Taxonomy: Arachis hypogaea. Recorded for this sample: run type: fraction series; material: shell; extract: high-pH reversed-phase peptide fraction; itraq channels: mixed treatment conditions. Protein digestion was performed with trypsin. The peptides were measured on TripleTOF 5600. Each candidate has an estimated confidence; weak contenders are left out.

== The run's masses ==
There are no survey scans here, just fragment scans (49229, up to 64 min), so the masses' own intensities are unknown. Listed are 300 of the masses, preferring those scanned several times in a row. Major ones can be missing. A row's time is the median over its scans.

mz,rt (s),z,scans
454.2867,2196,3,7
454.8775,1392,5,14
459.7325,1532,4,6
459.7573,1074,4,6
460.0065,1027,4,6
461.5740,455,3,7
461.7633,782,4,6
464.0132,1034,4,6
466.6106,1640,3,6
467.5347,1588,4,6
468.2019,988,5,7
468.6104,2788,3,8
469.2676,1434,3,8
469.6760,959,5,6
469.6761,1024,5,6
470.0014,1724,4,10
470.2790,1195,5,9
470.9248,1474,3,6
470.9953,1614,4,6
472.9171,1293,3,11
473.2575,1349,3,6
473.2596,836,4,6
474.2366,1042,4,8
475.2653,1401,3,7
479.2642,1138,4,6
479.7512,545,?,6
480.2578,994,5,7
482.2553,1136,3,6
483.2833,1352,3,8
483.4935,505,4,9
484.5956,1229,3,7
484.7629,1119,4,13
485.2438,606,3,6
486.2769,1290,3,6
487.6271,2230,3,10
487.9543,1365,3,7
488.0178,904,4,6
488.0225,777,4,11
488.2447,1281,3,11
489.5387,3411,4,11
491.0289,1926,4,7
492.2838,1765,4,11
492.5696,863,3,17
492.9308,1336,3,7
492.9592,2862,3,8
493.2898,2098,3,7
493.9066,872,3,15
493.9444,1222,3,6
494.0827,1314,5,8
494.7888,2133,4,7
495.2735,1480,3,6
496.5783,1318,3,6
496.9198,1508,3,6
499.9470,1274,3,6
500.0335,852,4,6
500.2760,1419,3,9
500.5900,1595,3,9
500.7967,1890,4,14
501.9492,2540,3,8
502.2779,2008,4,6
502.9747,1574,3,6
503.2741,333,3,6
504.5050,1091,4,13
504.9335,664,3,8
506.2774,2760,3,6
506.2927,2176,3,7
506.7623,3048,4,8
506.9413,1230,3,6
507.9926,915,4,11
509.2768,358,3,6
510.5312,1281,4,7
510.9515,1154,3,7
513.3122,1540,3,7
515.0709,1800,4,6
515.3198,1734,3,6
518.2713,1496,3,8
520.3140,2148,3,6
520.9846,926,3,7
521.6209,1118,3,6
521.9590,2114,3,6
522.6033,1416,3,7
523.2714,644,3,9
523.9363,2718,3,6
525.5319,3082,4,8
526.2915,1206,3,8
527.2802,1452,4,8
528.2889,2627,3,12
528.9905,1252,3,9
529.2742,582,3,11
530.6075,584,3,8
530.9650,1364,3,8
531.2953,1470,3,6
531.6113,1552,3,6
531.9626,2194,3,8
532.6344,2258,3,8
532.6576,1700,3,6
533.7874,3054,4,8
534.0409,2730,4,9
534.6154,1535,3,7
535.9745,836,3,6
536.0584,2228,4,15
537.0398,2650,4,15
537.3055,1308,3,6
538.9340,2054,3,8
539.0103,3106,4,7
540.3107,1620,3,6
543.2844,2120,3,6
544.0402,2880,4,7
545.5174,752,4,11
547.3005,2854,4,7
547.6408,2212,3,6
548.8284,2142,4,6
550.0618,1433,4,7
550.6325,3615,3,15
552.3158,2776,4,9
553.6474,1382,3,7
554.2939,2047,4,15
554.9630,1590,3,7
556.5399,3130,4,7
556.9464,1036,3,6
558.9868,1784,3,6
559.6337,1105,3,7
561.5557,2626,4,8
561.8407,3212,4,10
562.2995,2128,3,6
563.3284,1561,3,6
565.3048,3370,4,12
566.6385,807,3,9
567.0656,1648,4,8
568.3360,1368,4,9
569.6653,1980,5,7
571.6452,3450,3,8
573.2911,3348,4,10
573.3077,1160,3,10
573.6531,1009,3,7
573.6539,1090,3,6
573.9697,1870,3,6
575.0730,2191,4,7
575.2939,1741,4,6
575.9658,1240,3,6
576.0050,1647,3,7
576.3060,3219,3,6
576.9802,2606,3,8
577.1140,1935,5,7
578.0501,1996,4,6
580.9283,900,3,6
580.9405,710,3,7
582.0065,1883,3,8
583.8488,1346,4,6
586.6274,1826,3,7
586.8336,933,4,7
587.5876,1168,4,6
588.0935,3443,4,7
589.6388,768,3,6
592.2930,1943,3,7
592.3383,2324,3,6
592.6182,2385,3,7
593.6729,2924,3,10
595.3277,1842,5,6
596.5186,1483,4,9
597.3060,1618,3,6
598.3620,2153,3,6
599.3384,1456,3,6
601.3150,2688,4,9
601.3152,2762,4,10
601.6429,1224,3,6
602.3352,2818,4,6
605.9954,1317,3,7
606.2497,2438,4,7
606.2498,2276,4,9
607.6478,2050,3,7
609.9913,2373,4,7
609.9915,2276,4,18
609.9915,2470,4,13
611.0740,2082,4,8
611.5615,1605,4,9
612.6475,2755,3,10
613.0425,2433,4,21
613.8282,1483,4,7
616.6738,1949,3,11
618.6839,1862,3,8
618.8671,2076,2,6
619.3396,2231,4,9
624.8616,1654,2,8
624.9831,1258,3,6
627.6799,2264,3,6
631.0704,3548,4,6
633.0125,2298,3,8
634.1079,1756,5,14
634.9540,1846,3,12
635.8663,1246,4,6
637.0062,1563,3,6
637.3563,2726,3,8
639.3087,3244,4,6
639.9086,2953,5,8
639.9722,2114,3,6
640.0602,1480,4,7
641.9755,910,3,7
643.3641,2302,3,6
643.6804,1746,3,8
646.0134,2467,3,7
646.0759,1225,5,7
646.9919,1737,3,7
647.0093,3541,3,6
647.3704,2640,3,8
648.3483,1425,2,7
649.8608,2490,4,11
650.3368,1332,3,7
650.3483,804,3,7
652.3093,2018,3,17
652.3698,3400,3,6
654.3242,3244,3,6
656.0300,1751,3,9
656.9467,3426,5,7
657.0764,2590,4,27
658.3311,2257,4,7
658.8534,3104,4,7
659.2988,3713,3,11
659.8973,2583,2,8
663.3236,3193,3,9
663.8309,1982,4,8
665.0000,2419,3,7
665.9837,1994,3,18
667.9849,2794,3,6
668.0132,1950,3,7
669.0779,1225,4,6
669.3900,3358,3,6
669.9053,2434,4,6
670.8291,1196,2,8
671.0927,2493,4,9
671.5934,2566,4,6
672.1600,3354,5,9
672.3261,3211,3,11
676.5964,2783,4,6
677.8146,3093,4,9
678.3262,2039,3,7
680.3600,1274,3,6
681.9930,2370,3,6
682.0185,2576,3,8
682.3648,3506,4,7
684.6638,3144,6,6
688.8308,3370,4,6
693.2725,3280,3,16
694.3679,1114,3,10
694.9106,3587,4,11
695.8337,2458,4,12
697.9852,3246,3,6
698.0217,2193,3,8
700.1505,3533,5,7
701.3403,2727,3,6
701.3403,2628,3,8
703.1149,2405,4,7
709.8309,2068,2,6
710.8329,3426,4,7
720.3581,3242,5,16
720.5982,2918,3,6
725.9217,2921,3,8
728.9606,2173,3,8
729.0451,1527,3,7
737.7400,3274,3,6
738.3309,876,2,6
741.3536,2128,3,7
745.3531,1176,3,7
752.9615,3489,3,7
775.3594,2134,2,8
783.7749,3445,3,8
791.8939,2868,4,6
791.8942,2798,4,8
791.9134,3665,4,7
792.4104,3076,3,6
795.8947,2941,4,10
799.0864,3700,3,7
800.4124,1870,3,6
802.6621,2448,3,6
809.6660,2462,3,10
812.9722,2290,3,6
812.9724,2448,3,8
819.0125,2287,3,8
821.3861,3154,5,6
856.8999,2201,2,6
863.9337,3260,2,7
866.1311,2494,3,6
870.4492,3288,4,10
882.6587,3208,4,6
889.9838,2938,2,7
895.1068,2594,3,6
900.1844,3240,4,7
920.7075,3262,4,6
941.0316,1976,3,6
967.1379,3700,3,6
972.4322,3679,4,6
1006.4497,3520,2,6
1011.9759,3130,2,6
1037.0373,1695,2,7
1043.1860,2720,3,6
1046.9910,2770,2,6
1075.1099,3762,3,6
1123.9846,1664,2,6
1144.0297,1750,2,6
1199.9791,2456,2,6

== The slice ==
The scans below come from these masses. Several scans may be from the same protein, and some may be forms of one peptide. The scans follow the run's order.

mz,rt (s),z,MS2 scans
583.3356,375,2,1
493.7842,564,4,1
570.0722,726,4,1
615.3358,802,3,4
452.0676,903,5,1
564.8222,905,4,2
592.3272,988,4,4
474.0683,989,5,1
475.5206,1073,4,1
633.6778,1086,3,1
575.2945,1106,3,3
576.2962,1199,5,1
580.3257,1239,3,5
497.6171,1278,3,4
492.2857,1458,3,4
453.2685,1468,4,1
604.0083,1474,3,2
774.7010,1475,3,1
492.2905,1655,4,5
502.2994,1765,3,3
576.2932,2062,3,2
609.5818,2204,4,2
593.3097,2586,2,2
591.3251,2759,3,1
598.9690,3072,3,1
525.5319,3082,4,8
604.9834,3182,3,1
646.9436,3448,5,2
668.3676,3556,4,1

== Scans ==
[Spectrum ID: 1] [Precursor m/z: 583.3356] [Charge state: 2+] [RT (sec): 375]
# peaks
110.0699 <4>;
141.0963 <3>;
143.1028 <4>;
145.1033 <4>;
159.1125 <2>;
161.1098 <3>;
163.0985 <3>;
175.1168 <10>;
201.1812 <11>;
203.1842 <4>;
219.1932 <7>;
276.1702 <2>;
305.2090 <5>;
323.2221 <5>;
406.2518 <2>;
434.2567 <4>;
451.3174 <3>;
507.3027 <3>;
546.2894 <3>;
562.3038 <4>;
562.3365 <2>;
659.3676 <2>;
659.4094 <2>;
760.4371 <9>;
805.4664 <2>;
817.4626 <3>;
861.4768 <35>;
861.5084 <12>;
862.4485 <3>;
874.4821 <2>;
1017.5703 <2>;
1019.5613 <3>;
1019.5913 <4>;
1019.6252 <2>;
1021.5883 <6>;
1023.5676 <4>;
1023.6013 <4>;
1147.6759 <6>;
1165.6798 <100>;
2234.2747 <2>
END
Peak labels:
mz,ion
175.1168,y1 +R
546.2894,y5
659.3676,y6 +I
760.4371,y7 +T
406.2518,b1 +[+304.2054]-T
507.3027,b2 +T
805.4664,b5 +INA
874.4821,b6-H2O
1165.6798,parent
305.2090,intact tag
First choice: [+304.2054]-TTINASVR (0.90)

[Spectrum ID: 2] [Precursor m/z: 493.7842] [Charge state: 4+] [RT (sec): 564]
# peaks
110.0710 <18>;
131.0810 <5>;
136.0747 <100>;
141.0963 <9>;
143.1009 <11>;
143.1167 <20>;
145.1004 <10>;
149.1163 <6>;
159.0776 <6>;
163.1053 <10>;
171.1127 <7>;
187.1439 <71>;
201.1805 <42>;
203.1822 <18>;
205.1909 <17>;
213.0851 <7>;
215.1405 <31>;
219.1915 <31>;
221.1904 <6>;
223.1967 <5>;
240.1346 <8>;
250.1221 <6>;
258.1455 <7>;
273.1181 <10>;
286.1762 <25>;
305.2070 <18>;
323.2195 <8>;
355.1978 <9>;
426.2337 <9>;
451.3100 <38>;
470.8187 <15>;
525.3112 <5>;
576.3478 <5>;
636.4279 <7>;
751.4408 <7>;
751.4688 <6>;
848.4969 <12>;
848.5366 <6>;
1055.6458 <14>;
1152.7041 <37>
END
Peak labels:
mz,ion
451.3100,y1 +K[+304.2054]
470.8187,y3 2+ +GK[+304.2054]
1055.6458,y4 +D
1152.7041,y5 +P
215.1405,b2 +TL
286.1762,b3 +A
525.3112,b6-H2O
187.1439,a2
131.0810,int(SA-CO)
143.1167,int(AV-CO)
159.0776,int(SA)
171.1127,int(AV)
213.0851,int(PD)
240.1346,int(AVS-H2O)
258.1455,int(AVS)
273.1181,int(SAN)
136.0747,Imm-Y
305.2070,intact tag
First choice: TLAVSANYPDGK[+304.2054]K[+304.2054] (0.99)

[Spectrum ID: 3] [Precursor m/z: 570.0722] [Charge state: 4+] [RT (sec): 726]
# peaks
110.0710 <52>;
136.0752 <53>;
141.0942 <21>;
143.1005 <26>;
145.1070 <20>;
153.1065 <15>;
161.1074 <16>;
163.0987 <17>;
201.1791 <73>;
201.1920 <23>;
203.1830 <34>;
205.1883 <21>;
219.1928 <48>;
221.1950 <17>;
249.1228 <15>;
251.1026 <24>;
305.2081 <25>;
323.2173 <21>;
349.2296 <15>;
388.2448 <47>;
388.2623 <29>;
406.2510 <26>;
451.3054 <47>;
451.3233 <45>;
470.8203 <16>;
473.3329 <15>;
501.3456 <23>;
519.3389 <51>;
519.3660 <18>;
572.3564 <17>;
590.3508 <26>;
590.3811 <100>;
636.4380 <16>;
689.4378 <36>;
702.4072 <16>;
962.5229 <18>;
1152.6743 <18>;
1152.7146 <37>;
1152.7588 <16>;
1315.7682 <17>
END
Peak labels:
mz,ion
451.3233,y1 +K[+304.2054]
470.8203,y3 2+ +GK[+304.2054]
1152.7146,y5 +PD
1315.7682,y6 +Y
406.2510,b1 +[+304.2054]-T
519.3389,b2 +L
590.3811,b3 +A
689.4378,b4 +V
962.5229,b7 +SAN[+0.9840]
501.3456,b2-H2O
572.3564,b3-H2O
702.4072,int(PDGK[+304.2054])
136.0752,Imm-Y
305.2081,intact tag
First choice: [+304.2054]-TLAVSAN[+0.9840]YPDGK[+304.2054]K[+304.2054] (0.85); else [+304.2054]-TLAVSANYPDGK[+304.2054]K[+304.2054] selected as M+1 (0.10)
The 1 Da shift has two readings: isotope or deamidation.

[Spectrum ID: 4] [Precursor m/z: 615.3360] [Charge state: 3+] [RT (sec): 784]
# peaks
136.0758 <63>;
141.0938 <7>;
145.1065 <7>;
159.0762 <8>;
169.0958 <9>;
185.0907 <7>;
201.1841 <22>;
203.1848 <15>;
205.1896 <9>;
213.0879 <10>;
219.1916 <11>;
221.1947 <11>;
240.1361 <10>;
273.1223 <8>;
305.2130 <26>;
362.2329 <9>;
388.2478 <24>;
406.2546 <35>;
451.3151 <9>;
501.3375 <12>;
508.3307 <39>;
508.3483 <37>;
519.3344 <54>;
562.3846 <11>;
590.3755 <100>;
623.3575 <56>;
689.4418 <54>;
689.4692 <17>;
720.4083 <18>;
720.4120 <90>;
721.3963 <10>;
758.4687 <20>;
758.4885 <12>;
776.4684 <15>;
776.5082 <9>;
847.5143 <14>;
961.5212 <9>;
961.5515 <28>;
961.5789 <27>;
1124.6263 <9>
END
Against scan 3, the neutral mass is about 433.27 Da lighter. The peaks in common include scan 3's b1, b2, b3, b4 and y1.
Peak labels:
mz,ion
451.3151,y1 +K[+304.2054]
508.3307,y2 +G
623.3575,y3 +D
720.4120,y4 +P
406.2546,b1 +[+304.2054]-T
519.3344,b2 +L
590.3755,b3 +A
689.4418,b4 +V
776.4684,b5 +S
847.5143,b6 +A
961.5515,b7 +N
1124.6263,b8 +Y
501.3375,b2-H2O
758.4687,b5-H2O
562.3846,a3
159.0762,int(SA)
185.0907,int(PD-CO)
213.0879,int(PD)
136.0758,Imm-Y
305.2130,intact tag
First choice: [+304.2054]-TLAVSANYPDGK[+304.2054] (0.99)

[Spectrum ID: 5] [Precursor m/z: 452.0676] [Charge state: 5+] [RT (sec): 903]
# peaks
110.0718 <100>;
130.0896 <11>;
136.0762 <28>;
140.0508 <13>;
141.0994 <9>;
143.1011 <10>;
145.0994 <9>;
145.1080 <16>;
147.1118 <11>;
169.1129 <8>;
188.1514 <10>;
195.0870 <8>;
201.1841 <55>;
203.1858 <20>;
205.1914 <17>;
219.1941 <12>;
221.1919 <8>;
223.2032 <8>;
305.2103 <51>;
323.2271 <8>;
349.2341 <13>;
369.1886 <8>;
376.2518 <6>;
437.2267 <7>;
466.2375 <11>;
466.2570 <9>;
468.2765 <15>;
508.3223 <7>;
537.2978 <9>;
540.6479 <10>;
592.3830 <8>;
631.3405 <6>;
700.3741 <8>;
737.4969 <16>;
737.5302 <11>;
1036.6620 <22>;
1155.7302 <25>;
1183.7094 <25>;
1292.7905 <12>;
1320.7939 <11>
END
Peak labels:
mz,ion
508.3223,y2 +GK[+304.2054]
537.2978,y7 2+
737.4969,b1 +[+304.2054]-K[+304.2054]
1036.6620,b4 +IEG
1183.7094,b5 +F
592.3830,b5 2+
1320.7939,b6 +H
540.6479,b9 3+ +IAD
1155.7302,a5
1292.7905,a6
110.0718,Imm-H
305.2103,intact tag
First choice: [+304.2054]-K[+304.2054]IEGFHIADEGK[+304.2054] (0.98)

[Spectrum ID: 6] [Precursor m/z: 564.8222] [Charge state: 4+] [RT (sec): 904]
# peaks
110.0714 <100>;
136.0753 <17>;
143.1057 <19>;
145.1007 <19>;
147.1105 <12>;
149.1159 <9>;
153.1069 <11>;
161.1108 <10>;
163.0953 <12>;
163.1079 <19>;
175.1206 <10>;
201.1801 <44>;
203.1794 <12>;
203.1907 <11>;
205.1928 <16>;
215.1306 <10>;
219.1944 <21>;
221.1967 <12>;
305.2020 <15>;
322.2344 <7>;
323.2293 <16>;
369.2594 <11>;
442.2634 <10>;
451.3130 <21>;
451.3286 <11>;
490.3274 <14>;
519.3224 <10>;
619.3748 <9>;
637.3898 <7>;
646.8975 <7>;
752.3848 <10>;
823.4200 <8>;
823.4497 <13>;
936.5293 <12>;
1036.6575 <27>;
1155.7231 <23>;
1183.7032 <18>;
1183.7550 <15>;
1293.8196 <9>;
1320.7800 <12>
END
Peak labels:
mz,ion
451.3130,y1 +K[+304.2054]
637.3898,y3 +EG
752.3848,y4 +D
823.4497,y5 +A
936.5293,y6 +I
369.2594,b1 2+ +[+304.2054]-K[+304.2054]
490.3274,b3 2+ +IE
1036.6575,b4 +G
1183.7550,b5 +F
1320.7800,b6 +H
619.3748,y3-H2O
1155.7231,a5
110.0714,Imm-H
First choice: [+304.2054]-K[+304.2054]IEGFHIADEGK[+304.2054] (0.99)

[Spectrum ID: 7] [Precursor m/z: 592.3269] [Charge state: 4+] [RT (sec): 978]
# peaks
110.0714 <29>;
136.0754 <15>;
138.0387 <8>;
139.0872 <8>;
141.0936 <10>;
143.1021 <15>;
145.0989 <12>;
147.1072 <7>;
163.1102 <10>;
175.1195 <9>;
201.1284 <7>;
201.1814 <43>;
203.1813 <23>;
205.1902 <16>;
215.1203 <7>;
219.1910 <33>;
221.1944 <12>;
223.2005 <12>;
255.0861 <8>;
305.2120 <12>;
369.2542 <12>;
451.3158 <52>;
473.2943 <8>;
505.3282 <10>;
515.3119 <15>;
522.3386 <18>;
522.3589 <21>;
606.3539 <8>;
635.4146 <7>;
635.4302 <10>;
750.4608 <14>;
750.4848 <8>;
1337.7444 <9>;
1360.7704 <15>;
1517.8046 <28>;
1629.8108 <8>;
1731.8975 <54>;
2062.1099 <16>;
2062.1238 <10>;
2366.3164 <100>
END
Peak labels:
mz,ion
451.3158,y1 +K[+304.2054]
522.3589,y2 +A
635.4302,y3 +L
750.4608,y4 +D
1337.7444,y9
1629.8108,y11 +YE
369.2542,b1 2+ +[+304.2054]-K[+304.2054]
515.3119,b3 2+ +YE
1517.8046,b7
1731.8975,b9 +VD
505.3282,y2-NH3
606.3539,b5-H2O 2+
2366.3164,parent
110.0714,Imm-H
136.0754,Imm-Y
305.2120,intact tag
First choice: [+304.2054]-K[+304.2054]YELSHEVDLAK[+304.2054] plus a sodium ion in place of a proton (+21.982 Da), site not determined (0.90)

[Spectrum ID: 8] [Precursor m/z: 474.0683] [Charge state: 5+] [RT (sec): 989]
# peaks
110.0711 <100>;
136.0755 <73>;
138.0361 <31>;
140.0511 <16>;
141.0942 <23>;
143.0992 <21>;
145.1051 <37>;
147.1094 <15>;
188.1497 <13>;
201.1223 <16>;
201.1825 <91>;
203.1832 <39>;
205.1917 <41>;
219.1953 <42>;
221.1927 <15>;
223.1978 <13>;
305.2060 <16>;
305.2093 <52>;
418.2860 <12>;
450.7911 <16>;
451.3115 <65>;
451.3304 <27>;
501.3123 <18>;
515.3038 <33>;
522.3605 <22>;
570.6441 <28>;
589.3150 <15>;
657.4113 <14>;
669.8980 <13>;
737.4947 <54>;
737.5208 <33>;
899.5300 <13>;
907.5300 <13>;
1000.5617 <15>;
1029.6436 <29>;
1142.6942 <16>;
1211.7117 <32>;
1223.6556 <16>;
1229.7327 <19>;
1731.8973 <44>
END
The same neutral mass as scan 7, in a different charge state and at about the same time. A modification may sit on another residue here, which would move the fragments between the two sites. The peaks in common include that scan's b3 2+, b9, y1 and y2.
Peak labels:
mz,ion
451.3115,y1 +K[+304.2054]
522.3605,y2 +A
1000.5617,y6
737.5208,b1 +[+304.2054]-K[+304.2054]
450.7911,b2 2+ +Y
1029.6436,b3 +E
515.3038,b3 2+
1142.6942,b4 +L
1229.7327,b5 +S
1731.8973,b9
1211.7117,b5-H2O
201.1223,int(LS)
110.0711,Imm-H
136.0755,Imm-Y
305.2093,intact tag
First choice: [+304.2054]-K[+304.2054]YELSHEVDLAK[+304.2054], carrying a sodium ion in place of a proton (+21.982 Da) at an undetermined site (0.90)

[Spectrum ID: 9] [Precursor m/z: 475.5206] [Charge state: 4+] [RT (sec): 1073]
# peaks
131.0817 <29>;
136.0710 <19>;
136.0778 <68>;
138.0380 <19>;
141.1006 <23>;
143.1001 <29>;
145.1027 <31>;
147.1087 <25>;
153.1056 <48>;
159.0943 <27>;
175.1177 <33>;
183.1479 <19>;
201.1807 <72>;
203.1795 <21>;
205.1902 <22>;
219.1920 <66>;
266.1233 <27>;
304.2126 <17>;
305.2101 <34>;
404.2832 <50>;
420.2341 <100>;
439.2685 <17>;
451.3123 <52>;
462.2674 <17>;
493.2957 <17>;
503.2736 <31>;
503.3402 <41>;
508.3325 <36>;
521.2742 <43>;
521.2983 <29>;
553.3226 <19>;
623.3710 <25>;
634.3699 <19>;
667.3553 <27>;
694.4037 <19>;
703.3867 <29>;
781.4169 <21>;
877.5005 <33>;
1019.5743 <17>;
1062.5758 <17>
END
Peak labels:
mz,ion
451.3123,y1 +K[+304.2054]
508.3325,y2 +G
623.3710,y3 +D
694.4037,y4 +A
781.4169,y5 +S
420.2341,b1 +[+304.2054]-D
521.2983,b2 +T
634.3699,b3 +I
1019.5743,b7
503.2736,b2-H2O
703.3867,b4-H2O
493.2957,a2
305.2101,intact tag
First choice: [+304.2054]-DTISALNVSADGK[+304.2054] (0.99)

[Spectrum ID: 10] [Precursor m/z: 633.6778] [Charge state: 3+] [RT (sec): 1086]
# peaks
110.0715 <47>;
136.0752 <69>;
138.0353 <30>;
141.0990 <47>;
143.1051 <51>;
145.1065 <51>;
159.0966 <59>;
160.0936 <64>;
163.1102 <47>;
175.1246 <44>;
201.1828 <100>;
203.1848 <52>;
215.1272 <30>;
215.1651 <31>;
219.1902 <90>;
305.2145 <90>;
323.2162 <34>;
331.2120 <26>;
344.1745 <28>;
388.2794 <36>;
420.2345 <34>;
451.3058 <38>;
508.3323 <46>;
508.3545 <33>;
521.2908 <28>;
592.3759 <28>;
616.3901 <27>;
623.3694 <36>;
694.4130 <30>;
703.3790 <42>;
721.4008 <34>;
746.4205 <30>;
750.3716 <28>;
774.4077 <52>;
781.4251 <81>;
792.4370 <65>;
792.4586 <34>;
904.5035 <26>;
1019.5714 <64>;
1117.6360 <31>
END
The same neutral mass as scan 9, in a different charge state and at about the same time. The peaks in common include scan 9's b1, b2, b7, y1, y2, y3, y4 and y5.
Peak labels:
mz,ion
451.3058,y1 +K[+304.2054]
508.3323,y2 +G
623.3694,y3 +D
694.4130,y4 +A
781.4251,y5 +S
420.2345,b1 +[+304.2054]-D
521.2908,b2 +T
721.4008,b4 +IS
792.4370,b5 +A
1019.5714,b7 +LN
703.3790,b4-H2O
774.4077,b5-H2O
305.2145,intact tag
First choice: [+304.2054]-DTISALNVSADGK[+304.2054] (0.99)

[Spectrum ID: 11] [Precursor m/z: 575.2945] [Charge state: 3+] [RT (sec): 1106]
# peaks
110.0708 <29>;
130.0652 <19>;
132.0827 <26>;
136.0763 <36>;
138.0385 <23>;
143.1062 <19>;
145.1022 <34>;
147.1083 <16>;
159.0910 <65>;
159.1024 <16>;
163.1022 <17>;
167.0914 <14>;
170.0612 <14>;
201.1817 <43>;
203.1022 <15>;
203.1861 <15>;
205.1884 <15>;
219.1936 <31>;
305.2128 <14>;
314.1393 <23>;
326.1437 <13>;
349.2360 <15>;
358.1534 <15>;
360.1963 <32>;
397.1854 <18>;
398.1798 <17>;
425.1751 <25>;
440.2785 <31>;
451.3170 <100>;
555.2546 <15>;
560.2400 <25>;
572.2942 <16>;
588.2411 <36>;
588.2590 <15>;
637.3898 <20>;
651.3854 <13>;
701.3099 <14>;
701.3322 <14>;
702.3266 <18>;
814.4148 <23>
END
Peak labels:
mz,ion
451.3170,y1 +K[+304.2054]
637.3898,y2 +W
425.1751,b4
588.2411,b5 +Y
701.3322,b6 +I
814.4148,b7 +I
203.1022,a2
397.1854,a4
560.2400,a5
358.1534,int(GHY)
110.0708,Imm-H
136.0763,Imm-Y
159.0910,Imm-W
305.2128,intact tag
First choice: TEGHYIIASDWK[+304.2054] (0.99)

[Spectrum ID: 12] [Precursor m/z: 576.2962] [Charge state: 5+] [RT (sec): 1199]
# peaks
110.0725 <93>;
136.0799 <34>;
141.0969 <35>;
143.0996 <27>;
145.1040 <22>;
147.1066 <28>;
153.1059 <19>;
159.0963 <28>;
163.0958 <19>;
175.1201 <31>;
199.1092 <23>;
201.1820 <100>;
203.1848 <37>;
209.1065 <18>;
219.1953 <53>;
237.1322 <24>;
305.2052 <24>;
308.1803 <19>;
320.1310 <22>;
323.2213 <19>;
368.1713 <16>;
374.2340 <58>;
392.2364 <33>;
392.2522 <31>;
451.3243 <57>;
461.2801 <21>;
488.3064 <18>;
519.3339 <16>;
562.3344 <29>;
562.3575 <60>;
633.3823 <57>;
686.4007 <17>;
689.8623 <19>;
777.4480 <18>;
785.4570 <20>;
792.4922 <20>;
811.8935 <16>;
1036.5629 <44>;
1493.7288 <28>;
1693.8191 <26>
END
Peak labels:
mz,ion
175.1201,y1 +R
792.4922,y4 +GQK[+304.2054]
461.2801,y5 2+ +E
1036.5629,y6 +D
689.8623,y10 2+
1493.7288,y11 +N[+0.9840]
811.8935,y12 2+ +E
1693.8191,y13 +A
392.2364,b1 +[+304.2054]-S
562.3575,b3 +LG
633.3823,b4 +A
368.1713,int(MVH)
110.0725,Imm-H
First choice: [+304.2054]-SLGALAMVHAEN[+0.9840]GDAVDEGQK[+304.2054]R (0.98)

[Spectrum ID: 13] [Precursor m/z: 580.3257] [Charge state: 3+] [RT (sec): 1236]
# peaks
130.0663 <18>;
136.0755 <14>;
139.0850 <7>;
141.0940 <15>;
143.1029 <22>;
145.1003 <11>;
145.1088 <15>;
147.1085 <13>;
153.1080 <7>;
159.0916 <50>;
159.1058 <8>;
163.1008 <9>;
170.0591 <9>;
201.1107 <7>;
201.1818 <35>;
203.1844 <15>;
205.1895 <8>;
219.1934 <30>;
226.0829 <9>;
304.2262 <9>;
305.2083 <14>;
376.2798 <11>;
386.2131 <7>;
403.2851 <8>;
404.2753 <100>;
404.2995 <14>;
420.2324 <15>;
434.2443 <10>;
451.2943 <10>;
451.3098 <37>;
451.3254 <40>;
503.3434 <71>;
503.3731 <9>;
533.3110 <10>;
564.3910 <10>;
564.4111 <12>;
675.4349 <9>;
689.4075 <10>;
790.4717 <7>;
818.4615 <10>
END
Peak labels:
mz,ion
451.3254,y1 +K[+304.2054]
564.4111,y2 +L
404.2753,b1 +[+304.2054]-V
503.3434,b2 +V
689.4075,b3 +W
818.4615,b4 +E
675.4349,y3-H2O
790.4717,y4-NH3
376.2798,a1
159.0916,Imm-W
305.2083,intact tag
First choice: [+304.2054]-VVWENNELK[+304.2054] (0.99)

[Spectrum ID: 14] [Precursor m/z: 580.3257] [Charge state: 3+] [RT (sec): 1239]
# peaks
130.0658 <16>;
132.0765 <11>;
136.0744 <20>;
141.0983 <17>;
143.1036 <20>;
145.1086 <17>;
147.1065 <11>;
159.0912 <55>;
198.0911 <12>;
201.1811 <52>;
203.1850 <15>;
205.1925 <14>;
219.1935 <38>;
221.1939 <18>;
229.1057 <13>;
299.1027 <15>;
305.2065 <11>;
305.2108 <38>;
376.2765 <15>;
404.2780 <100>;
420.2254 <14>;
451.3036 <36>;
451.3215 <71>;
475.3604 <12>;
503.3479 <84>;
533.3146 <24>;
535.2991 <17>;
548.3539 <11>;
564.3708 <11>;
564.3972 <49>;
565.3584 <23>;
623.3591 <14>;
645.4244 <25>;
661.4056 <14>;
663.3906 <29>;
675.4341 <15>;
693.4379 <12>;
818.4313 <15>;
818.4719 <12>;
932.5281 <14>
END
The same precursor as scan 13 and at about the same time. The peaks in common include scan 13's b1, b2, b4, y1 and y2.
Peak labels:
mz,ion
451.3215,y1 +K[+304.2054]
564.3972,y2 +L
693.4379,y3 +E
404.2780,b1 +[+304.2054]-V
503.3479,b2 +V
818.4719,b4 +WE
932.5281,b5 +N
675.4341,y3-H2O
376.2765,a1
475.3604,a2
159.0912,Imm-W
305.2108,intact tag
First choice: [+304.2054]-VVWENNELK[+304.2054] (0.99)

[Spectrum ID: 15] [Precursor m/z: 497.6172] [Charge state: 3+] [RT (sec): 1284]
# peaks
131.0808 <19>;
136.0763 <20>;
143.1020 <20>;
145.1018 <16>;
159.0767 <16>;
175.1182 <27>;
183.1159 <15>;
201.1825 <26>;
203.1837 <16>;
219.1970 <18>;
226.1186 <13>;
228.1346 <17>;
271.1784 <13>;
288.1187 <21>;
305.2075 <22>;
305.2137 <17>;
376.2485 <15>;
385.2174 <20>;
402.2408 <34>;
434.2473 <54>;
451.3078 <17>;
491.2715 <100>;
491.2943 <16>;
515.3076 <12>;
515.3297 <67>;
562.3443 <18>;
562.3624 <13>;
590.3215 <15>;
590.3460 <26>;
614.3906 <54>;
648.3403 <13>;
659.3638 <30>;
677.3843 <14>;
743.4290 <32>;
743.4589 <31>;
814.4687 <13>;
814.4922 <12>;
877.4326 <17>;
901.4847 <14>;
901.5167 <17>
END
Peak labels:
mz,ion
175.1182,y1 +R
402.2408,y3 +NL
515.3297,y4 +I
614.3906,y5 +V
743.4290,y6 +E
814.4687,y7 +A
901.5167,y8 +S
434.2473,b1 +[+304.2054]-E
491.2715,b2 +G
590.3460,b3 +V
677.3843,b4 +S
877.4326,b6 +AE
271.1784,y2-NH3
385.2174,y3-NH3
659.3638,b4-H2O
562.3443,a3
131.0808,int(SA-CO)
159.0767,int(SA)
228.1346,int(IN)
288.1187,int(SAE)
305.2075,intact tag
First choice: [+304.2054]-EGVSAEVINLR (0.99)

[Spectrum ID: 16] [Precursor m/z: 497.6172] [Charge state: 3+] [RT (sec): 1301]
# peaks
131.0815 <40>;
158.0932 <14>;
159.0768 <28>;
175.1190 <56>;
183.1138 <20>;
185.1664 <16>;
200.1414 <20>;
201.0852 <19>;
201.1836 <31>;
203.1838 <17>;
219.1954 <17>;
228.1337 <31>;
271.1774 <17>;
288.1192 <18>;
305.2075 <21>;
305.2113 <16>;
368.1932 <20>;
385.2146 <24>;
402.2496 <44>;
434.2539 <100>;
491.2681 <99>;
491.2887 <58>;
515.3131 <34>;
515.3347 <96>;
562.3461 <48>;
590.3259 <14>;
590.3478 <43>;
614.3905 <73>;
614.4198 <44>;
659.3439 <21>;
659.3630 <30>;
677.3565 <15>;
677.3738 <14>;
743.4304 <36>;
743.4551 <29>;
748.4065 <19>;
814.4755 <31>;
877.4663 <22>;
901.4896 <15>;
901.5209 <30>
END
Same precursor as scan 15 and at about the same time. Shared peaks include that scan's b4, y1, y3, y4, y5, y6, y7 and y8.
Peak labels:
mz,ion
175.1190,y1 +R
402.2496,y3 +NL
515.3347,y4 +I
614.3905,y5 +V
743.4304,y6 +E
814.4755,y7 +A
901.5209,y8 +S
434.2539,b1 +[+304.2054]-E
491.2681,b2 +G
590.3478,b3 +V
677.3738,b4 +S
748.4065,b5 +A
877.4663,b6 +E
158.0932,y1-NH3
271.1774,y2-NH3
385.2146,y3-NH3
659.3630,b4-H2O
562.3461,a3
131.0815,int(SA-CO)
159.0768,int(SA)
200.1414,int(IN-CO)
201.0852,int(AE)
228.1337,int(IN)
288.1192,int(SAE)
305.2113,intact tag
First choice: [+304.2054]-EGVSAEVINLR (0.99)

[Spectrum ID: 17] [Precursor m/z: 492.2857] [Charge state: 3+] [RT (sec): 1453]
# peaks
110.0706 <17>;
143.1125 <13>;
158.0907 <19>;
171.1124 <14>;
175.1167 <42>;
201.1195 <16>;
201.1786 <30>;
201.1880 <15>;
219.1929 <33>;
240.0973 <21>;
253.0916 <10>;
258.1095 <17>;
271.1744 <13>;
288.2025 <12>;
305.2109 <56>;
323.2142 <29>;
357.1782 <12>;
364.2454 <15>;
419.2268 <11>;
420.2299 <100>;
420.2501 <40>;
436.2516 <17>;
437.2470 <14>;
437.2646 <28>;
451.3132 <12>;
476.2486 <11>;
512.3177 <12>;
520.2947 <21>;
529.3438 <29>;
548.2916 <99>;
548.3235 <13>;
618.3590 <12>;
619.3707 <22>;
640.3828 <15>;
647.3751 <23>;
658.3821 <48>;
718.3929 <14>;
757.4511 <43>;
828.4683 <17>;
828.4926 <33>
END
Peak labels:
mz,ion
175.1167,y1 +R
288.2025,y2 +L
529.3438,y4 +QI
658.3821,y5 +E
757.4511,y6 +V
828.4926,y7 +A
420.2299,b1 +[+304.2054]-D
548.2916,b2 +Q
647.3751,b3 +V
718.3929,b4 +A
158.0907,y1-NH3
271.1744,y2-NH3
512.3177,y4-NH3
640.3828,y5-H2O
520.2947,a2
619.3707,a3
171.1124,int(VA)
240.0973,int(EQ-H2O)
258.1095,int(EQ)
357.1782,int(VEQ)
305.2109,intact tag
First choice: [+304.2054]-DQVAVEQILR (0.99)

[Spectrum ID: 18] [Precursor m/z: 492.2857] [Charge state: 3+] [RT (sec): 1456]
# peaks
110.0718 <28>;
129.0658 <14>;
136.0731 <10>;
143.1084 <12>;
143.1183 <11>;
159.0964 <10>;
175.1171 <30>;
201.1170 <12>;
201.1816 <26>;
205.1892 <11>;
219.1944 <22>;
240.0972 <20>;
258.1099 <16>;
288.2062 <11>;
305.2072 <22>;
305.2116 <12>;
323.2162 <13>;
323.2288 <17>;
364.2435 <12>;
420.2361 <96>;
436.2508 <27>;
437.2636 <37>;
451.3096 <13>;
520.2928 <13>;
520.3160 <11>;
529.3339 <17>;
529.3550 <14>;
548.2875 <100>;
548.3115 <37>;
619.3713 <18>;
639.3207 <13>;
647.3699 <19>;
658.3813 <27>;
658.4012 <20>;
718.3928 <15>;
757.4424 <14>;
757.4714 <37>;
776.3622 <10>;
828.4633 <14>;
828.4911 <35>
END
The same precursor as scan 17 and at about the same time. Shared peaks include scan 17's b3, b4, y1, y2, y4, y5, y6 and y7.
Peak labels:
mz,ion
175.1171,y1 +R
288.2062,y2 +L
529.3550,y4 +QI
658.3813,y5 +E
757.4424,y6 +V
828.4911,y7 +A
420.2361,b1 +[+304.2054]-D
548.2875,b2 +Q
647.3699,b3 +V
718.3928,b4 +A
520.2928,a2
619.3713,a3
240.0972,int(EQ-H2O)
258.1099,int(EQ)
305.2116,intact tag
First choice: [+304.2054]-DQVAVEQILR (0.99)

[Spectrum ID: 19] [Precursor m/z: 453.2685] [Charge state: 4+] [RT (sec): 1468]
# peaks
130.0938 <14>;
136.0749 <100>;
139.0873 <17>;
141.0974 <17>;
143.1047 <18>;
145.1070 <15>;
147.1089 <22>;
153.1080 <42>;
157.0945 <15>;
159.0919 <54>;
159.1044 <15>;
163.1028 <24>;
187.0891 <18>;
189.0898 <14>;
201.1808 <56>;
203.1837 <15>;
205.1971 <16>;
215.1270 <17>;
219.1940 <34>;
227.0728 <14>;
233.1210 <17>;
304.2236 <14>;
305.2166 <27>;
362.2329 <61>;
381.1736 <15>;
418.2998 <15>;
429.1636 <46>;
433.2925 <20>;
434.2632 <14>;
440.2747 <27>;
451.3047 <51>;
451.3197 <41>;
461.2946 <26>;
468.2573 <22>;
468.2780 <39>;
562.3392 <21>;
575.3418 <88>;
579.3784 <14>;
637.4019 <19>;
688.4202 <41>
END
Peak labels:
mz,ion
451.3197,y1 +K[+304.2054]
579.3784,y2 +Q
362.2329,b1 +[+304.2054]-G
461.2946,b2 +V
575.3418,b3 +N
688.4202,b4 +I
562.3392,y2-NH3
433.2925,a2
305.2166,intact tag
First choice: [+304.2054]-GVNIVEDSLQK[+304.2054] (0.99)

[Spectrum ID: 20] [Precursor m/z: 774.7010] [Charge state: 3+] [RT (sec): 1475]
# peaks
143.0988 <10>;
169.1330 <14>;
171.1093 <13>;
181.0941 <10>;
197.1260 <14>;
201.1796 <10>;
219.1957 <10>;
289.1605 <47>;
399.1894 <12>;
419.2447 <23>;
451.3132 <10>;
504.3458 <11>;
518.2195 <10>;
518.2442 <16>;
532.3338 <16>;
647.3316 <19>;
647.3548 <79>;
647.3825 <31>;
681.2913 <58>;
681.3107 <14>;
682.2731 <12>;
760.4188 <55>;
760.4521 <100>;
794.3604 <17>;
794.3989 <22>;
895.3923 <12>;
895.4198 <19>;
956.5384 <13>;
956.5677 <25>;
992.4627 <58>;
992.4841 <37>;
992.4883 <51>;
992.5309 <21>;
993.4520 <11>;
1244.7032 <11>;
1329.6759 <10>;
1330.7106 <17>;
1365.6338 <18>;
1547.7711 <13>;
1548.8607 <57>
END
Peak labels:
mz,ion
289.1605,y2 +NR
518.2195,y4 +ND
681.2913,y5 +Y
794.3604,y6 +I
895.4198,y7 +T
992.4841,y8 +P
1365.6338,y12
419.2447,b1 +[+304.2054]-N
532.3338,b2 +I
647.3548,b3 +D
760.4521,b4 +L
956.5677,b6 +PV
1329.6759,b10
504.3458,a2
169.1330,int(PV-CO)
197.1260,int(PV)
399.1894,int(PVSD)
First choice: [+304.2054]-NIDLPVSDGNPTIYNDNR selected as M+1 (0.70); else [+304.2054]-NIDLPVSDGN[+0.9840]PTIYNDNR (0.15)
The 1 Da shift has two readings: isotope or deamidation.

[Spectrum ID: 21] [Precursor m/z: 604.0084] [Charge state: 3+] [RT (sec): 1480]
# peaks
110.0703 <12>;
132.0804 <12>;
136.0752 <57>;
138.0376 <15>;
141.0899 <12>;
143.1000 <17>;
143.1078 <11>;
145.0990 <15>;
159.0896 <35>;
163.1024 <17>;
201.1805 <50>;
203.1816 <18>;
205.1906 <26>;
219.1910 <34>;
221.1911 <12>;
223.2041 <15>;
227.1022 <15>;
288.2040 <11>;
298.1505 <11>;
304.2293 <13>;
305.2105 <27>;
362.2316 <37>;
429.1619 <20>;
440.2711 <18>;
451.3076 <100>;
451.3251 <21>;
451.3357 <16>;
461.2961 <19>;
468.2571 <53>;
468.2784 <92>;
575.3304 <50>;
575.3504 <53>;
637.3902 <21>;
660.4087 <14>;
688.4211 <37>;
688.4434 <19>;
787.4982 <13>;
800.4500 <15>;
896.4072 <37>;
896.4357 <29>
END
The same neutral mass as scan 19, at another charge and at about the same time. The peaks in common include that scan's b1, b2, b3, b4 and y1.
Peak labels:
mz,ion
451.3251,y1 +K[+304.2054]
362.2316,b1 +[+304.2054]-G
461.2961,b2 +V
575.3504,b3 +N
688.4211,b4 +I
787.4982,b5 +V
305.2105,intact tag
First choice: [+304.2054]-GVNIVEDSLQK[+304.2054] (0.99)

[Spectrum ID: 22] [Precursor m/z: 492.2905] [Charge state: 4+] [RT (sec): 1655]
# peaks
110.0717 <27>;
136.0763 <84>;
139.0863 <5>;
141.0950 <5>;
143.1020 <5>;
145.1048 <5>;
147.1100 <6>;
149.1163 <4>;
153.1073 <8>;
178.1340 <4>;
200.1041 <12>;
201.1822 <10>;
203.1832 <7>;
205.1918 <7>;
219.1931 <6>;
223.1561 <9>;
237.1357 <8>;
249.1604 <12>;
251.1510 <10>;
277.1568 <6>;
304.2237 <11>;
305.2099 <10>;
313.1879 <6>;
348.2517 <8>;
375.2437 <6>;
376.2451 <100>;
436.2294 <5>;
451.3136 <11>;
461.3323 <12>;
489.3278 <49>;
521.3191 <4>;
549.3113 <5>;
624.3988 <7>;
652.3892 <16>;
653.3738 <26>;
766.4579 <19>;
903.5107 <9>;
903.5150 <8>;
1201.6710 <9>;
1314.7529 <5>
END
Peak labels:
mz,ion
451.3136,y1 +K[+304.2054]
653.3738,y3 +SD
766.4579,y4 +L
903.5150,y5 +H
1201.6710,y8 +AQV
1314.7529,y9 +L
376.2451,b1 +[+304.2054]-A
489.3278,b2 +L
652.3892,b3 +Y
549.3113,y2-NH3
348.2517,a1
461.3323,a2
624.3988,a3
200.1041,int(AQ)
223.1561,int(HL-CO)
237.1357,int(VH)
249.1604,int(LY-CO)
251.1510,int(HL)
277.1568,int(LY)
313.1879,int(LAQ)
436.2294,int(AQVH)
110.0717,Imm-H
136.0763,Imm-Y
305.2099,intact tag
First choice: [+304.2054]-ALYLAQVHLSDK[+304.2054] (0.99)

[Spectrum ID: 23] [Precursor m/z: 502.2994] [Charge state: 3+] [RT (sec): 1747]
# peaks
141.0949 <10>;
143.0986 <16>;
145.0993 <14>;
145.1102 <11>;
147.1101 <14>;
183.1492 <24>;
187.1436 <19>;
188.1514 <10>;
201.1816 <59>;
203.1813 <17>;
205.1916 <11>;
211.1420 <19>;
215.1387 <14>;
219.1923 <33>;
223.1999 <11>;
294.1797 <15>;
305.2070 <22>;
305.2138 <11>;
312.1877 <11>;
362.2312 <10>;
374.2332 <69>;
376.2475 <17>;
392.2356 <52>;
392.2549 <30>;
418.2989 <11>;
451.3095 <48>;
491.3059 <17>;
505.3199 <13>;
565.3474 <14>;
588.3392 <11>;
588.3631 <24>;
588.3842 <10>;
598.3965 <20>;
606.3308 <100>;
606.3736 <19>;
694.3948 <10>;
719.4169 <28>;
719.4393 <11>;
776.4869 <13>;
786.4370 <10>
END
Peak labels:
mz,ion
451.3095,y1 +K[+304.2054]
598.3965,y2 +F
786.4370,y4 +GM
392.2356,b1 +[+304.2054]-S
505.3199,b2 +L
606.3736,b3 +T
719.4393,b4 +I
776.4869,b5 +G
588.3631,b3-H2O
305.2070,intact tag
First choice: [+304.2054]-SLTIGMFK[+304.2054] (0.99)

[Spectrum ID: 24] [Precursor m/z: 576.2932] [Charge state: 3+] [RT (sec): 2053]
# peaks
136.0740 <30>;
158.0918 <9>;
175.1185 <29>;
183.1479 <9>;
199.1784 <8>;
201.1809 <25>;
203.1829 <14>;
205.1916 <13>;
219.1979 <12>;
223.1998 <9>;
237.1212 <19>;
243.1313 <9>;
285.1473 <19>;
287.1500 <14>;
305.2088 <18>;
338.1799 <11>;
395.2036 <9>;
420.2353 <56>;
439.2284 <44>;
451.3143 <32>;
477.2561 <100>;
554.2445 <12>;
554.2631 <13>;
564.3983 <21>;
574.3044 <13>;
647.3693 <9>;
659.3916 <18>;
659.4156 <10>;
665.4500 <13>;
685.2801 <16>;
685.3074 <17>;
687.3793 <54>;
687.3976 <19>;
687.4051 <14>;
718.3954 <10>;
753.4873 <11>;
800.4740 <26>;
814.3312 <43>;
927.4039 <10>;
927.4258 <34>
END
Peak labels:
mz,ion
175.1185,y1 +R
338.1799,y2 +Y
439.2284,y3 +T
554.2631,y4 +D
685.3074,y5 +M
814.3312,y6 +E
927.4258,y7 +L
420.2353,b1 +[+304.2054]-N[+0.9840]
477.2561,b2 +G
574.3044,b3 +P
687.3976,b4 +I
800.4740,b5 +I
158.0918,y1-NH3
659.3916,a4
243.1313,int(LE)
136.0740,Imm-Y
305.2088,intact tag
First choice: [+304.2054]-N[+0.9840]GPIILEMDTYR (0.95)

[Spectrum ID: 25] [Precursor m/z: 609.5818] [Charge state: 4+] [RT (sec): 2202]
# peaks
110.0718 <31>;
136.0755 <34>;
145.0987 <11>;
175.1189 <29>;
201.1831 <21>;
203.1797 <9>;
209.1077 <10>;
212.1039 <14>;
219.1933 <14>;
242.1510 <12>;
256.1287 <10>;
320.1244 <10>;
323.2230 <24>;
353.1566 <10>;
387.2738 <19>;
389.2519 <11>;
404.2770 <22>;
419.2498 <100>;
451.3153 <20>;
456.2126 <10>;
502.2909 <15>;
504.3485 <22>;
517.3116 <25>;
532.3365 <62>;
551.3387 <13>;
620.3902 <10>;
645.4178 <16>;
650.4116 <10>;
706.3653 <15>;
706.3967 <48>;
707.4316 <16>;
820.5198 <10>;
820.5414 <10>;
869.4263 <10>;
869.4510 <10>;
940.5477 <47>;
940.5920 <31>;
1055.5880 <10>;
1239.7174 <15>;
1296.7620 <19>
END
Peak labels:
mz,ion
175.1189,y1 +R
389.2519,y3 +LT
517.3116,y4 +Q
940.5477,y8
1055.5880,y9 +D
419.2498,b1 +[+304.2054]-N
532.3365,b2 +L
645.4178,b3 +I
504.3485,a2
212.1039,int(PN)
242.1510,int(LQ)
110.0718,Imm-H
First choice: [+304.2054]-NLILQGDAHIDPNVLQLTR selected as M+1 (0.50); else [+304.2054]-NLILQ[+0.9840]GDAHIDPNVLQLTR (0.15)

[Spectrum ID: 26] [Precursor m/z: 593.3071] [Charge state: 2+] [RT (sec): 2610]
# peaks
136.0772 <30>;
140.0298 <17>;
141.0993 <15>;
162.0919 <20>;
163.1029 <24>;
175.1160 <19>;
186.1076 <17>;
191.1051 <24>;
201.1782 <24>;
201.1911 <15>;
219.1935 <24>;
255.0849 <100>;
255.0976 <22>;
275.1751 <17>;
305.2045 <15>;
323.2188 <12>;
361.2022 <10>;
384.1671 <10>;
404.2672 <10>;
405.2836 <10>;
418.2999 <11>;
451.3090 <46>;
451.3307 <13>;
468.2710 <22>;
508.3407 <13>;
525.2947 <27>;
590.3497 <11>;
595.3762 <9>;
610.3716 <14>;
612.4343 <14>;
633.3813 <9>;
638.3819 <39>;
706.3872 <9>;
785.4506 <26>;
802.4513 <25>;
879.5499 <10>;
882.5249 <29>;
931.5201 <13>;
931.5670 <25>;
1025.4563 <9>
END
Peak labels: -
First choice: no reliable match

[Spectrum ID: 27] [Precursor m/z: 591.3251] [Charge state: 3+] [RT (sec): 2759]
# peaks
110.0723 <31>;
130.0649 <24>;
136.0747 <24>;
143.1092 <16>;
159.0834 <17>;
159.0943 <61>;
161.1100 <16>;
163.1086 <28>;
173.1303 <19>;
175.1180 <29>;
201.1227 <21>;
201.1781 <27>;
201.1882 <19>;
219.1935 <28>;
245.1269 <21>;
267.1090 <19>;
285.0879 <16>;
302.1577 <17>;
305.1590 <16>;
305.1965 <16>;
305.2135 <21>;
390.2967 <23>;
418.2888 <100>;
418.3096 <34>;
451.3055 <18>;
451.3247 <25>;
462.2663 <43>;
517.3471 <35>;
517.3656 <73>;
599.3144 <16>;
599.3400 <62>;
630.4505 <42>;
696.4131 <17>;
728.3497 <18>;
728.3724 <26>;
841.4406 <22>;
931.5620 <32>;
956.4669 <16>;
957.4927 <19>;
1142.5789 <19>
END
Peak labels:
mz,ion
175.1180,y1 +R
462.2663,y4 +SLS
599.3144,y5 +H
728.3724,y6 +E
841.4406,y7 +I
956.4669,y8 +D
1142.5789,y9 +W
418.2888,b1 +[+304.2054]-L
517.3656,b2 +V
630.4505,b3 +I
931.5620,b5 +WD
245.1269,y2-NH3
390.2967,a1
173.1303,int(SL-CO)
201.1227,int(SL)
267.1090,int(EH)
110.0723,Imm-H
159.0943,Imm-W
305.2135,intact tag
First choice: [+304.2054]-LVIWDIEHSLSR (0.99)

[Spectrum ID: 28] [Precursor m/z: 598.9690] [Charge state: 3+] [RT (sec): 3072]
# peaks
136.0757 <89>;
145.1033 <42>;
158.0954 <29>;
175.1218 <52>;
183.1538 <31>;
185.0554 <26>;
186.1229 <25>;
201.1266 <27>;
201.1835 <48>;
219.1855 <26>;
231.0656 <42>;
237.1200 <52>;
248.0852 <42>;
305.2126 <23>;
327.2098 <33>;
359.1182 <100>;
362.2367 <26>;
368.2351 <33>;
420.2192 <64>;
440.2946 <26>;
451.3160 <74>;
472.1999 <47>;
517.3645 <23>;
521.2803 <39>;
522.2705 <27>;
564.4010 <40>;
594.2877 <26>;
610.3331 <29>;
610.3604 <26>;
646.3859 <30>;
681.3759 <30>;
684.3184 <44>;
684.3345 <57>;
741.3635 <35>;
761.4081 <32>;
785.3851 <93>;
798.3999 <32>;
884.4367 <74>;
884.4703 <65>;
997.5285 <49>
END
Peak labels:
mz,ion
175.1218,y1 +R
420.2192,y4 +ASS
521.2803,y5 +T
684.3345,y6 +Y
785.3851,y7 +T
884.4367,y8 +V
997.5285,y9 +L
231.0656,b2 +DD
359.1182,b3 +Q
472.1999,b4 +I
798.3999,b7 +LNV
158.0954,y1-NH3
201.1266,int(VT)
136.0757,Imm-Y
First choice: DDQILNVLVTYTASSR (0.99)

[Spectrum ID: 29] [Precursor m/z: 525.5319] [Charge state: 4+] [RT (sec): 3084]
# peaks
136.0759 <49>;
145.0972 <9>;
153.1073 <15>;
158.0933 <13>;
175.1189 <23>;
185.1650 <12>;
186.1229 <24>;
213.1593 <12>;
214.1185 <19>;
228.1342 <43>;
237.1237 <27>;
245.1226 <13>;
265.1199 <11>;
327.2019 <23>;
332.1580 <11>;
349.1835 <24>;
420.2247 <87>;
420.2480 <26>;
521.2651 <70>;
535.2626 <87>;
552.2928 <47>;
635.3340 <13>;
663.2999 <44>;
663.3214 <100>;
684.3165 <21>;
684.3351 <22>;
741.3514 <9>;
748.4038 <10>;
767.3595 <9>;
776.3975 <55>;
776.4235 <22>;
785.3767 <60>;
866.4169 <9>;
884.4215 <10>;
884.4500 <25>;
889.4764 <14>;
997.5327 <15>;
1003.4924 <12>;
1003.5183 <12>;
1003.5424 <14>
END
Compared with scan 28, this peptide measures about 304.21 Da heavier. Recurring here: scan 28's y1, y4, y6, y7, y8 and y9. Shifted by that mass: that scan's b3 to 663.3214, b4 to 776.3975.
Peak labels:
mz,ion
175.1189,y1 +R
349.1835,y3 +SS
420.2247,y4 +A
521.2651,y5 +T
684.3351,y6 +Y
785.3767,y7 +T
884.4500,y8 +V
997.5327,y9 +L
420.2480,b1 +[+304.2054]-D
535.2626,b2 +D
663.3214,b3 +Q
776.3975,b4 +I
889.4764,b5 +L
1003.5424,b6 +N
158.0933,y1-NH3
245.1226,y2-NH3
332.1580,y3-NH3
767.3595,y7-H2O
866.4169,y8-H2O
635.3340,a3
748.4038,a4
185.1650,int(VL-CO)
186.1229,int(NV-CO)
213.1593,int(VL)
214.1185,int(NV)
228.1342,int(LN)
237.1237,int(TY-CO)
265.1199,int(TY)
327.2019,int(LNV)
136.0759,Imm-Y
First choice: [+304.2054]-DDQILNVLVTYTASSR (0.99)

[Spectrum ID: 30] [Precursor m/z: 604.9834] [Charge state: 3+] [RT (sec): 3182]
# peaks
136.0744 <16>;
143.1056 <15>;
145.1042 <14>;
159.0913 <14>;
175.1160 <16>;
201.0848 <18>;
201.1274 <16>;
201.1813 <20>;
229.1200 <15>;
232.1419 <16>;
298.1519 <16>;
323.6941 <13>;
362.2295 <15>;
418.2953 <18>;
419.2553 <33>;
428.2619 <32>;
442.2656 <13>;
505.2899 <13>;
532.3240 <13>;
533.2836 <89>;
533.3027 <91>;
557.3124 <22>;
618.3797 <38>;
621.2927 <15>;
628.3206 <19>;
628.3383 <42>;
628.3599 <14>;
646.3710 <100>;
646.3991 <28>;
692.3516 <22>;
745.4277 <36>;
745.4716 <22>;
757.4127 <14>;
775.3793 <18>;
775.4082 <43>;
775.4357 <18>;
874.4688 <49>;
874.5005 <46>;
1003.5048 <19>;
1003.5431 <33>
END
Peak labels:
mz,ion
175.1160,y1 +R
232.1419,y2 +G
621.2927,y5 +ELM[+15.9949]
692.3516,y6 +A
362.2295,b1 +[+304.2054]-G
419.2553,b2 +G
533.3027,b3 +N
646.3710,b4 +L
745.4716,b5 +V
874.5005,b6 +E
428.2619,y4-CH4SO
557.3124,y5-CH4SO
628.3383,y6-CH4SO
775.4082,y7-CH4SO
874.4688,y8-CH4SO
628.3599,b4-H2O
505.2899,a3
First choice: [+304.2054]-GGNLVEVFAELM[+15.9949]GR selected as M+1 (0.99)

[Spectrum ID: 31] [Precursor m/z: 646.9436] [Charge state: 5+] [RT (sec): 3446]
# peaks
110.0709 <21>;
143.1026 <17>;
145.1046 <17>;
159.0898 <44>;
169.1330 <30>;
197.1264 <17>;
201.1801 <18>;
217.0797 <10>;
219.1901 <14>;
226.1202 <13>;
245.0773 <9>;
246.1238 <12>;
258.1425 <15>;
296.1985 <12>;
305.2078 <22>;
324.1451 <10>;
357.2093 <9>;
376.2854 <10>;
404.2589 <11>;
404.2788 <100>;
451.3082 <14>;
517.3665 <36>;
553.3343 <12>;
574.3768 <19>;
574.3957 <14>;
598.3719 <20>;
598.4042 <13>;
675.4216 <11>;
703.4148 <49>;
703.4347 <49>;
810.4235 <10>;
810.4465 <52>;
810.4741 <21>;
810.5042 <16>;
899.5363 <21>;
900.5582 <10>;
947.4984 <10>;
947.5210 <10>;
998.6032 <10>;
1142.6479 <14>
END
Peak labels:
mz,ion
451.3082,y1 +K[+304.2054]
598.3719,y2 +F
357.2093,y3 2+ +D
810.4741,y4 +P
947.5210,y5 +H
404.2788,b1 +[+304.2054]-V
517.3665,b2 +I
574.3957,b3 +G
703.4347,b4 +E
899.5363,b6 +PV
998.6032,b7 +V
1142.6479,b9 +SG
376.2854,a1
675.4216,a4
169.1330,int(PV-CO)
197.1264,int(PV)
217.0797,int(ES)
245.0773,int(DE)
258.1425,int(SGL)
296.1985,int(PVV)
324.1451,int(WH)
553.3343,int(PVVSGL)
110.0709,Imm-H
159.0898,Imm-W
305.2078,intact tag
First choice: [+304.2054]-VIGEPVVSGLVLDESWLWHPDFK[+304.2054] (0.99)

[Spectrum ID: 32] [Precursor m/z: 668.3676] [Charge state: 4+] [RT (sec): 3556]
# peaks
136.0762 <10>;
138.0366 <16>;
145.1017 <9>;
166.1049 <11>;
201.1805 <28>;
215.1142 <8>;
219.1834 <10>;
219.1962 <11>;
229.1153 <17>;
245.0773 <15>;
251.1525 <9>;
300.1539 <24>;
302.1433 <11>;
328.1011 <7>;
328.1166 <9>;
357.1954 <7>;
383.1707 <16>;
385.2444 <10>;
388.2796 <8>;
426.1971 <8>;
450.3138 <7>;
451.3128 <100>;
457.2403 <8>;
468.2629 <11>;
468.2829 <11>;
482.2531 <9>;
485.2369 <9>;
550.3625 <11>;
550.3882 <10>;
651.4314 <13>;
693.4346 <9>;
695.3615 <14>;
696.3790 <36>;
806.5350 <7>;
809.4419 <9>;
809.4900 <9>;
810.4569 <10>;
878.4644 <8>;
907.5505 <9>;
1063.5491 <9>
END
Peak labels:
mz,ion
451.3128,y1 +K[+304.2054]
693.4346,y3 +EL
806.5350,y4 +L
907.5505,y5 +T
468.2829,b1 +[+304.2054]-Y
696.3790,b3 +LD
809.4900,b4 +L
136.0762,Imm-Y
First choice: [+304.2054]-YLDLISDEFLLHTLELK[+304.2054] (0.90)

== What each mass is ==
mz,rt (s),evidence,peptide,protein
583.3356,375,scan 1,[+304.2054]-TTINASVR,Pyruvate dehydrogenase E1 component subunit beta (A0A445BLL2)
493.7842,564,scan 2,TLAVSANYPDGK[+304.2054]K[+304.2054],Legume lectin domain-containing protein (A0A445BCT0)
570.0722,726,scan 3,[+304.2054]-TLAVSAN[+0.9840]YPDGK[+304.2054]K[+304.2054],Legume lectin domain-containing protein (A0A445BCT0)
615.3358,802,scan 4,[+304.2054]-TLAVSANYPDGK[+304.2054],Legume lectin domain-containing protein (A0A445BCT0)
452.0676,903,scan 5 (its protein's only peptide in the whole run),[+304.2054]-K[+304.2054]IEGFHIADEGK[+304.2054],Serine-threonine kinase receptor-associated protein (A0A444WXJ6) (rests on one peptide)
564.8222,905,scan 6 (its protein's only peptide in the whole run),[+304.2054]-K[+304.2054]IEGFHIADEGK[+304.2054],Serine-threonine kinase receptor-associated protein (A0A444WXJ6) (rests on one peptide)
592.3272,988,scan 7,"[+304.2054]-K[+304.2054]YELSHEVDLAK[+304.2054], carrying a sodium ion in place of a proton (+21.982 Da) at an undetermined site",Legume lectin domain-containing protein (A0A445BCT0)
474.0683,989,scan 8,[+304.2054]-K[+304.2054]YELSHEVDLAK[+304.2054] with a sodium ion in place of a proton (+21.982 Da) (unlocalised),Legume lectin domain-containing protein (A0A445BCT0)
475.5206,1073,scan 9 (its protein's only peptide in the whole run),[+304.2054]-DTISALNVSADGK[+304.2054],Uncharacterized protein (A0A445DH35) (rests on one peptide)
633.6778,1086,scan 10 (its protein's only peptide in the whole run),[+304.2054]-DTISALNVSADGK[+304.2054],Uncharacterized protein (A0A445DH35) (rests on one peptide)
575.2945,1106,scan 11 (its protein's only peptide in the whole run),TEGHYIIASDWK[+304.2054],NAD-dependent epimerase/dehydratase domain-containing protein (A0A445CNY6) (rests on one peptide)
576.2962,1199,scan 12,[+304.2054]-SLGALAMVHAEN[+0.9840]GDAVDEGQK[+304.2054]R,dihydropyrimidinase (A0A445C471)
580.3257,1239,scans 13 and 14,[+304.2054]-VVWENNELK[+304.2054],dihydropyrimidinase (A0A445C471)
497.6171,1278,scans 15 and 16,[+304.2054]-EGVSAEVINLR,Pyruvate dehydrogenase E1 component subunit beta (A0A445BLL2)
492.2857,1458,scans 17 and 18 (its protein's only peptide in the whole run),[+304.2054]-DQVAVEQILR,MSP domain-containing protein (A0A444Y6P3) (rests on one peptide)
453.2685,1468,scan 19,[+304.2054]-GVNIVEDSLQK[+304.2054],Agenet domain-containing protein (A0A444Z8R7)
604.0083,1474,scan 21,[+304.2054]-GVNIVEDSLQK[+304.2054],Agenet domain-containing protein (A0A444Z8R7)
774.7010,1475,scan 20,[+304.2054]-NIDLPVSDGNPTIYNDNR selected as M+1 (uncertain),Agenet domain-containing protein (A0A444Z8R7)
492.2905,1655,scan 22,[+304.2054]-ALYLAQVHLSDK[+304.2054],Legume lectin domain-containing protein (A0A445BCT0)
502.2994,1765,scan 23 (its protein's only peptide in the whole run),[+304.2054]-SLTIGMFK[+304.2054],Multicopper oxidase (A0A445BEY2) (rests on one peptide)
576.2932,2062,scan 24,[+304.2054]-N[+0.9840]GPIILEMDTYR,Pyruvate dehydrogenase E1 component subunit alpha (A0A444ZV61)
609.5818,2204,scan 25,[+304.2054]-NLILQGDAHIDPNVLQLTR selected as M+1 (uncertain),"Legume lectin domain-containing protein (A0A445BCT0), if the peptide is right"
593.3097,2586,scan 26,unlabelled,-
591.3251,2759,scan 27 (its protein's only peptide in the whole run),[+304.2054]-LVIWDIEHSLSR,Uncharacterized protein (A0A445DTA5) (rests on one peptide)
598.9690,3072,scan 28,DDQILNVLVTYTASSR,Legume lectin domain-containing protein (A0A445BCT0)
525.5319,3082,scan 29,[+304.2054]-DDQILNVLVTYTASSR,Legume lectin domain-containing protein (A0A445BCT0)
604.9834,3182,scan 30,[+304.2054]-GGNLVEVFAELM[+15.9949]GR selected as M+1,Pyruvate dehydrogenase E1 component subunit alpha (A0A444ZV61)
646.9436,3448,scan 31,[+304.2054]-VIGEPVVSGLVLDESWLWHPDFK[+304.2054],dihydropyrimidinase (A0A445C471)
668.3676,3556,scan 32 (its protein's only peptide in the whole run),[+304.2054]-YLDLISDEFLLHTLELK[+304.2054],Thioredoxin domain-containing protein (A0A445CN95) (rests on one peptide)

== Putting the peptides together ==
- Scans 1, 15 and 16: 2 peptides of Pyruvate dehydrogenase E1 component subunit beta (Ahy_A09g045115, A0A445BLL2). These scans cover residues 253-263 and 271-278 of its 360 residues.
- Scans 2, 3, 4, 7, 8, 22, 28 and 29: 5 peptides of Legume lectin domain-containing protein (Ahy_A09g041451, A0A445BCT0). These scans cover residues 71-82 and 188-227 of its 278 residues. Scan 25 may belong here too.
- Scans 12, 13, 14 and 31: 3 peptides of dihydropyrimidinase (Ahy_A07g031496, A0A445C471). These scans cover residues 224-245, 308-330 and 485-493 of its 536 residues.
- Scans 19, 20 and 21: 2 peptides of Agenet domain-containing protein (Ahy_B05g078990, A0A444Z8R7). These scans cover residues 227-244 and 340-350 of its 2097 residues.
- Scans 24 and 30: 2 peptides of Pyruvate dehydrogenase E1 component subunit alpha (Ahy_A03g011010, A0A444ZV61). These scans cover residues 130-143 and 280-291 of its 393 residues.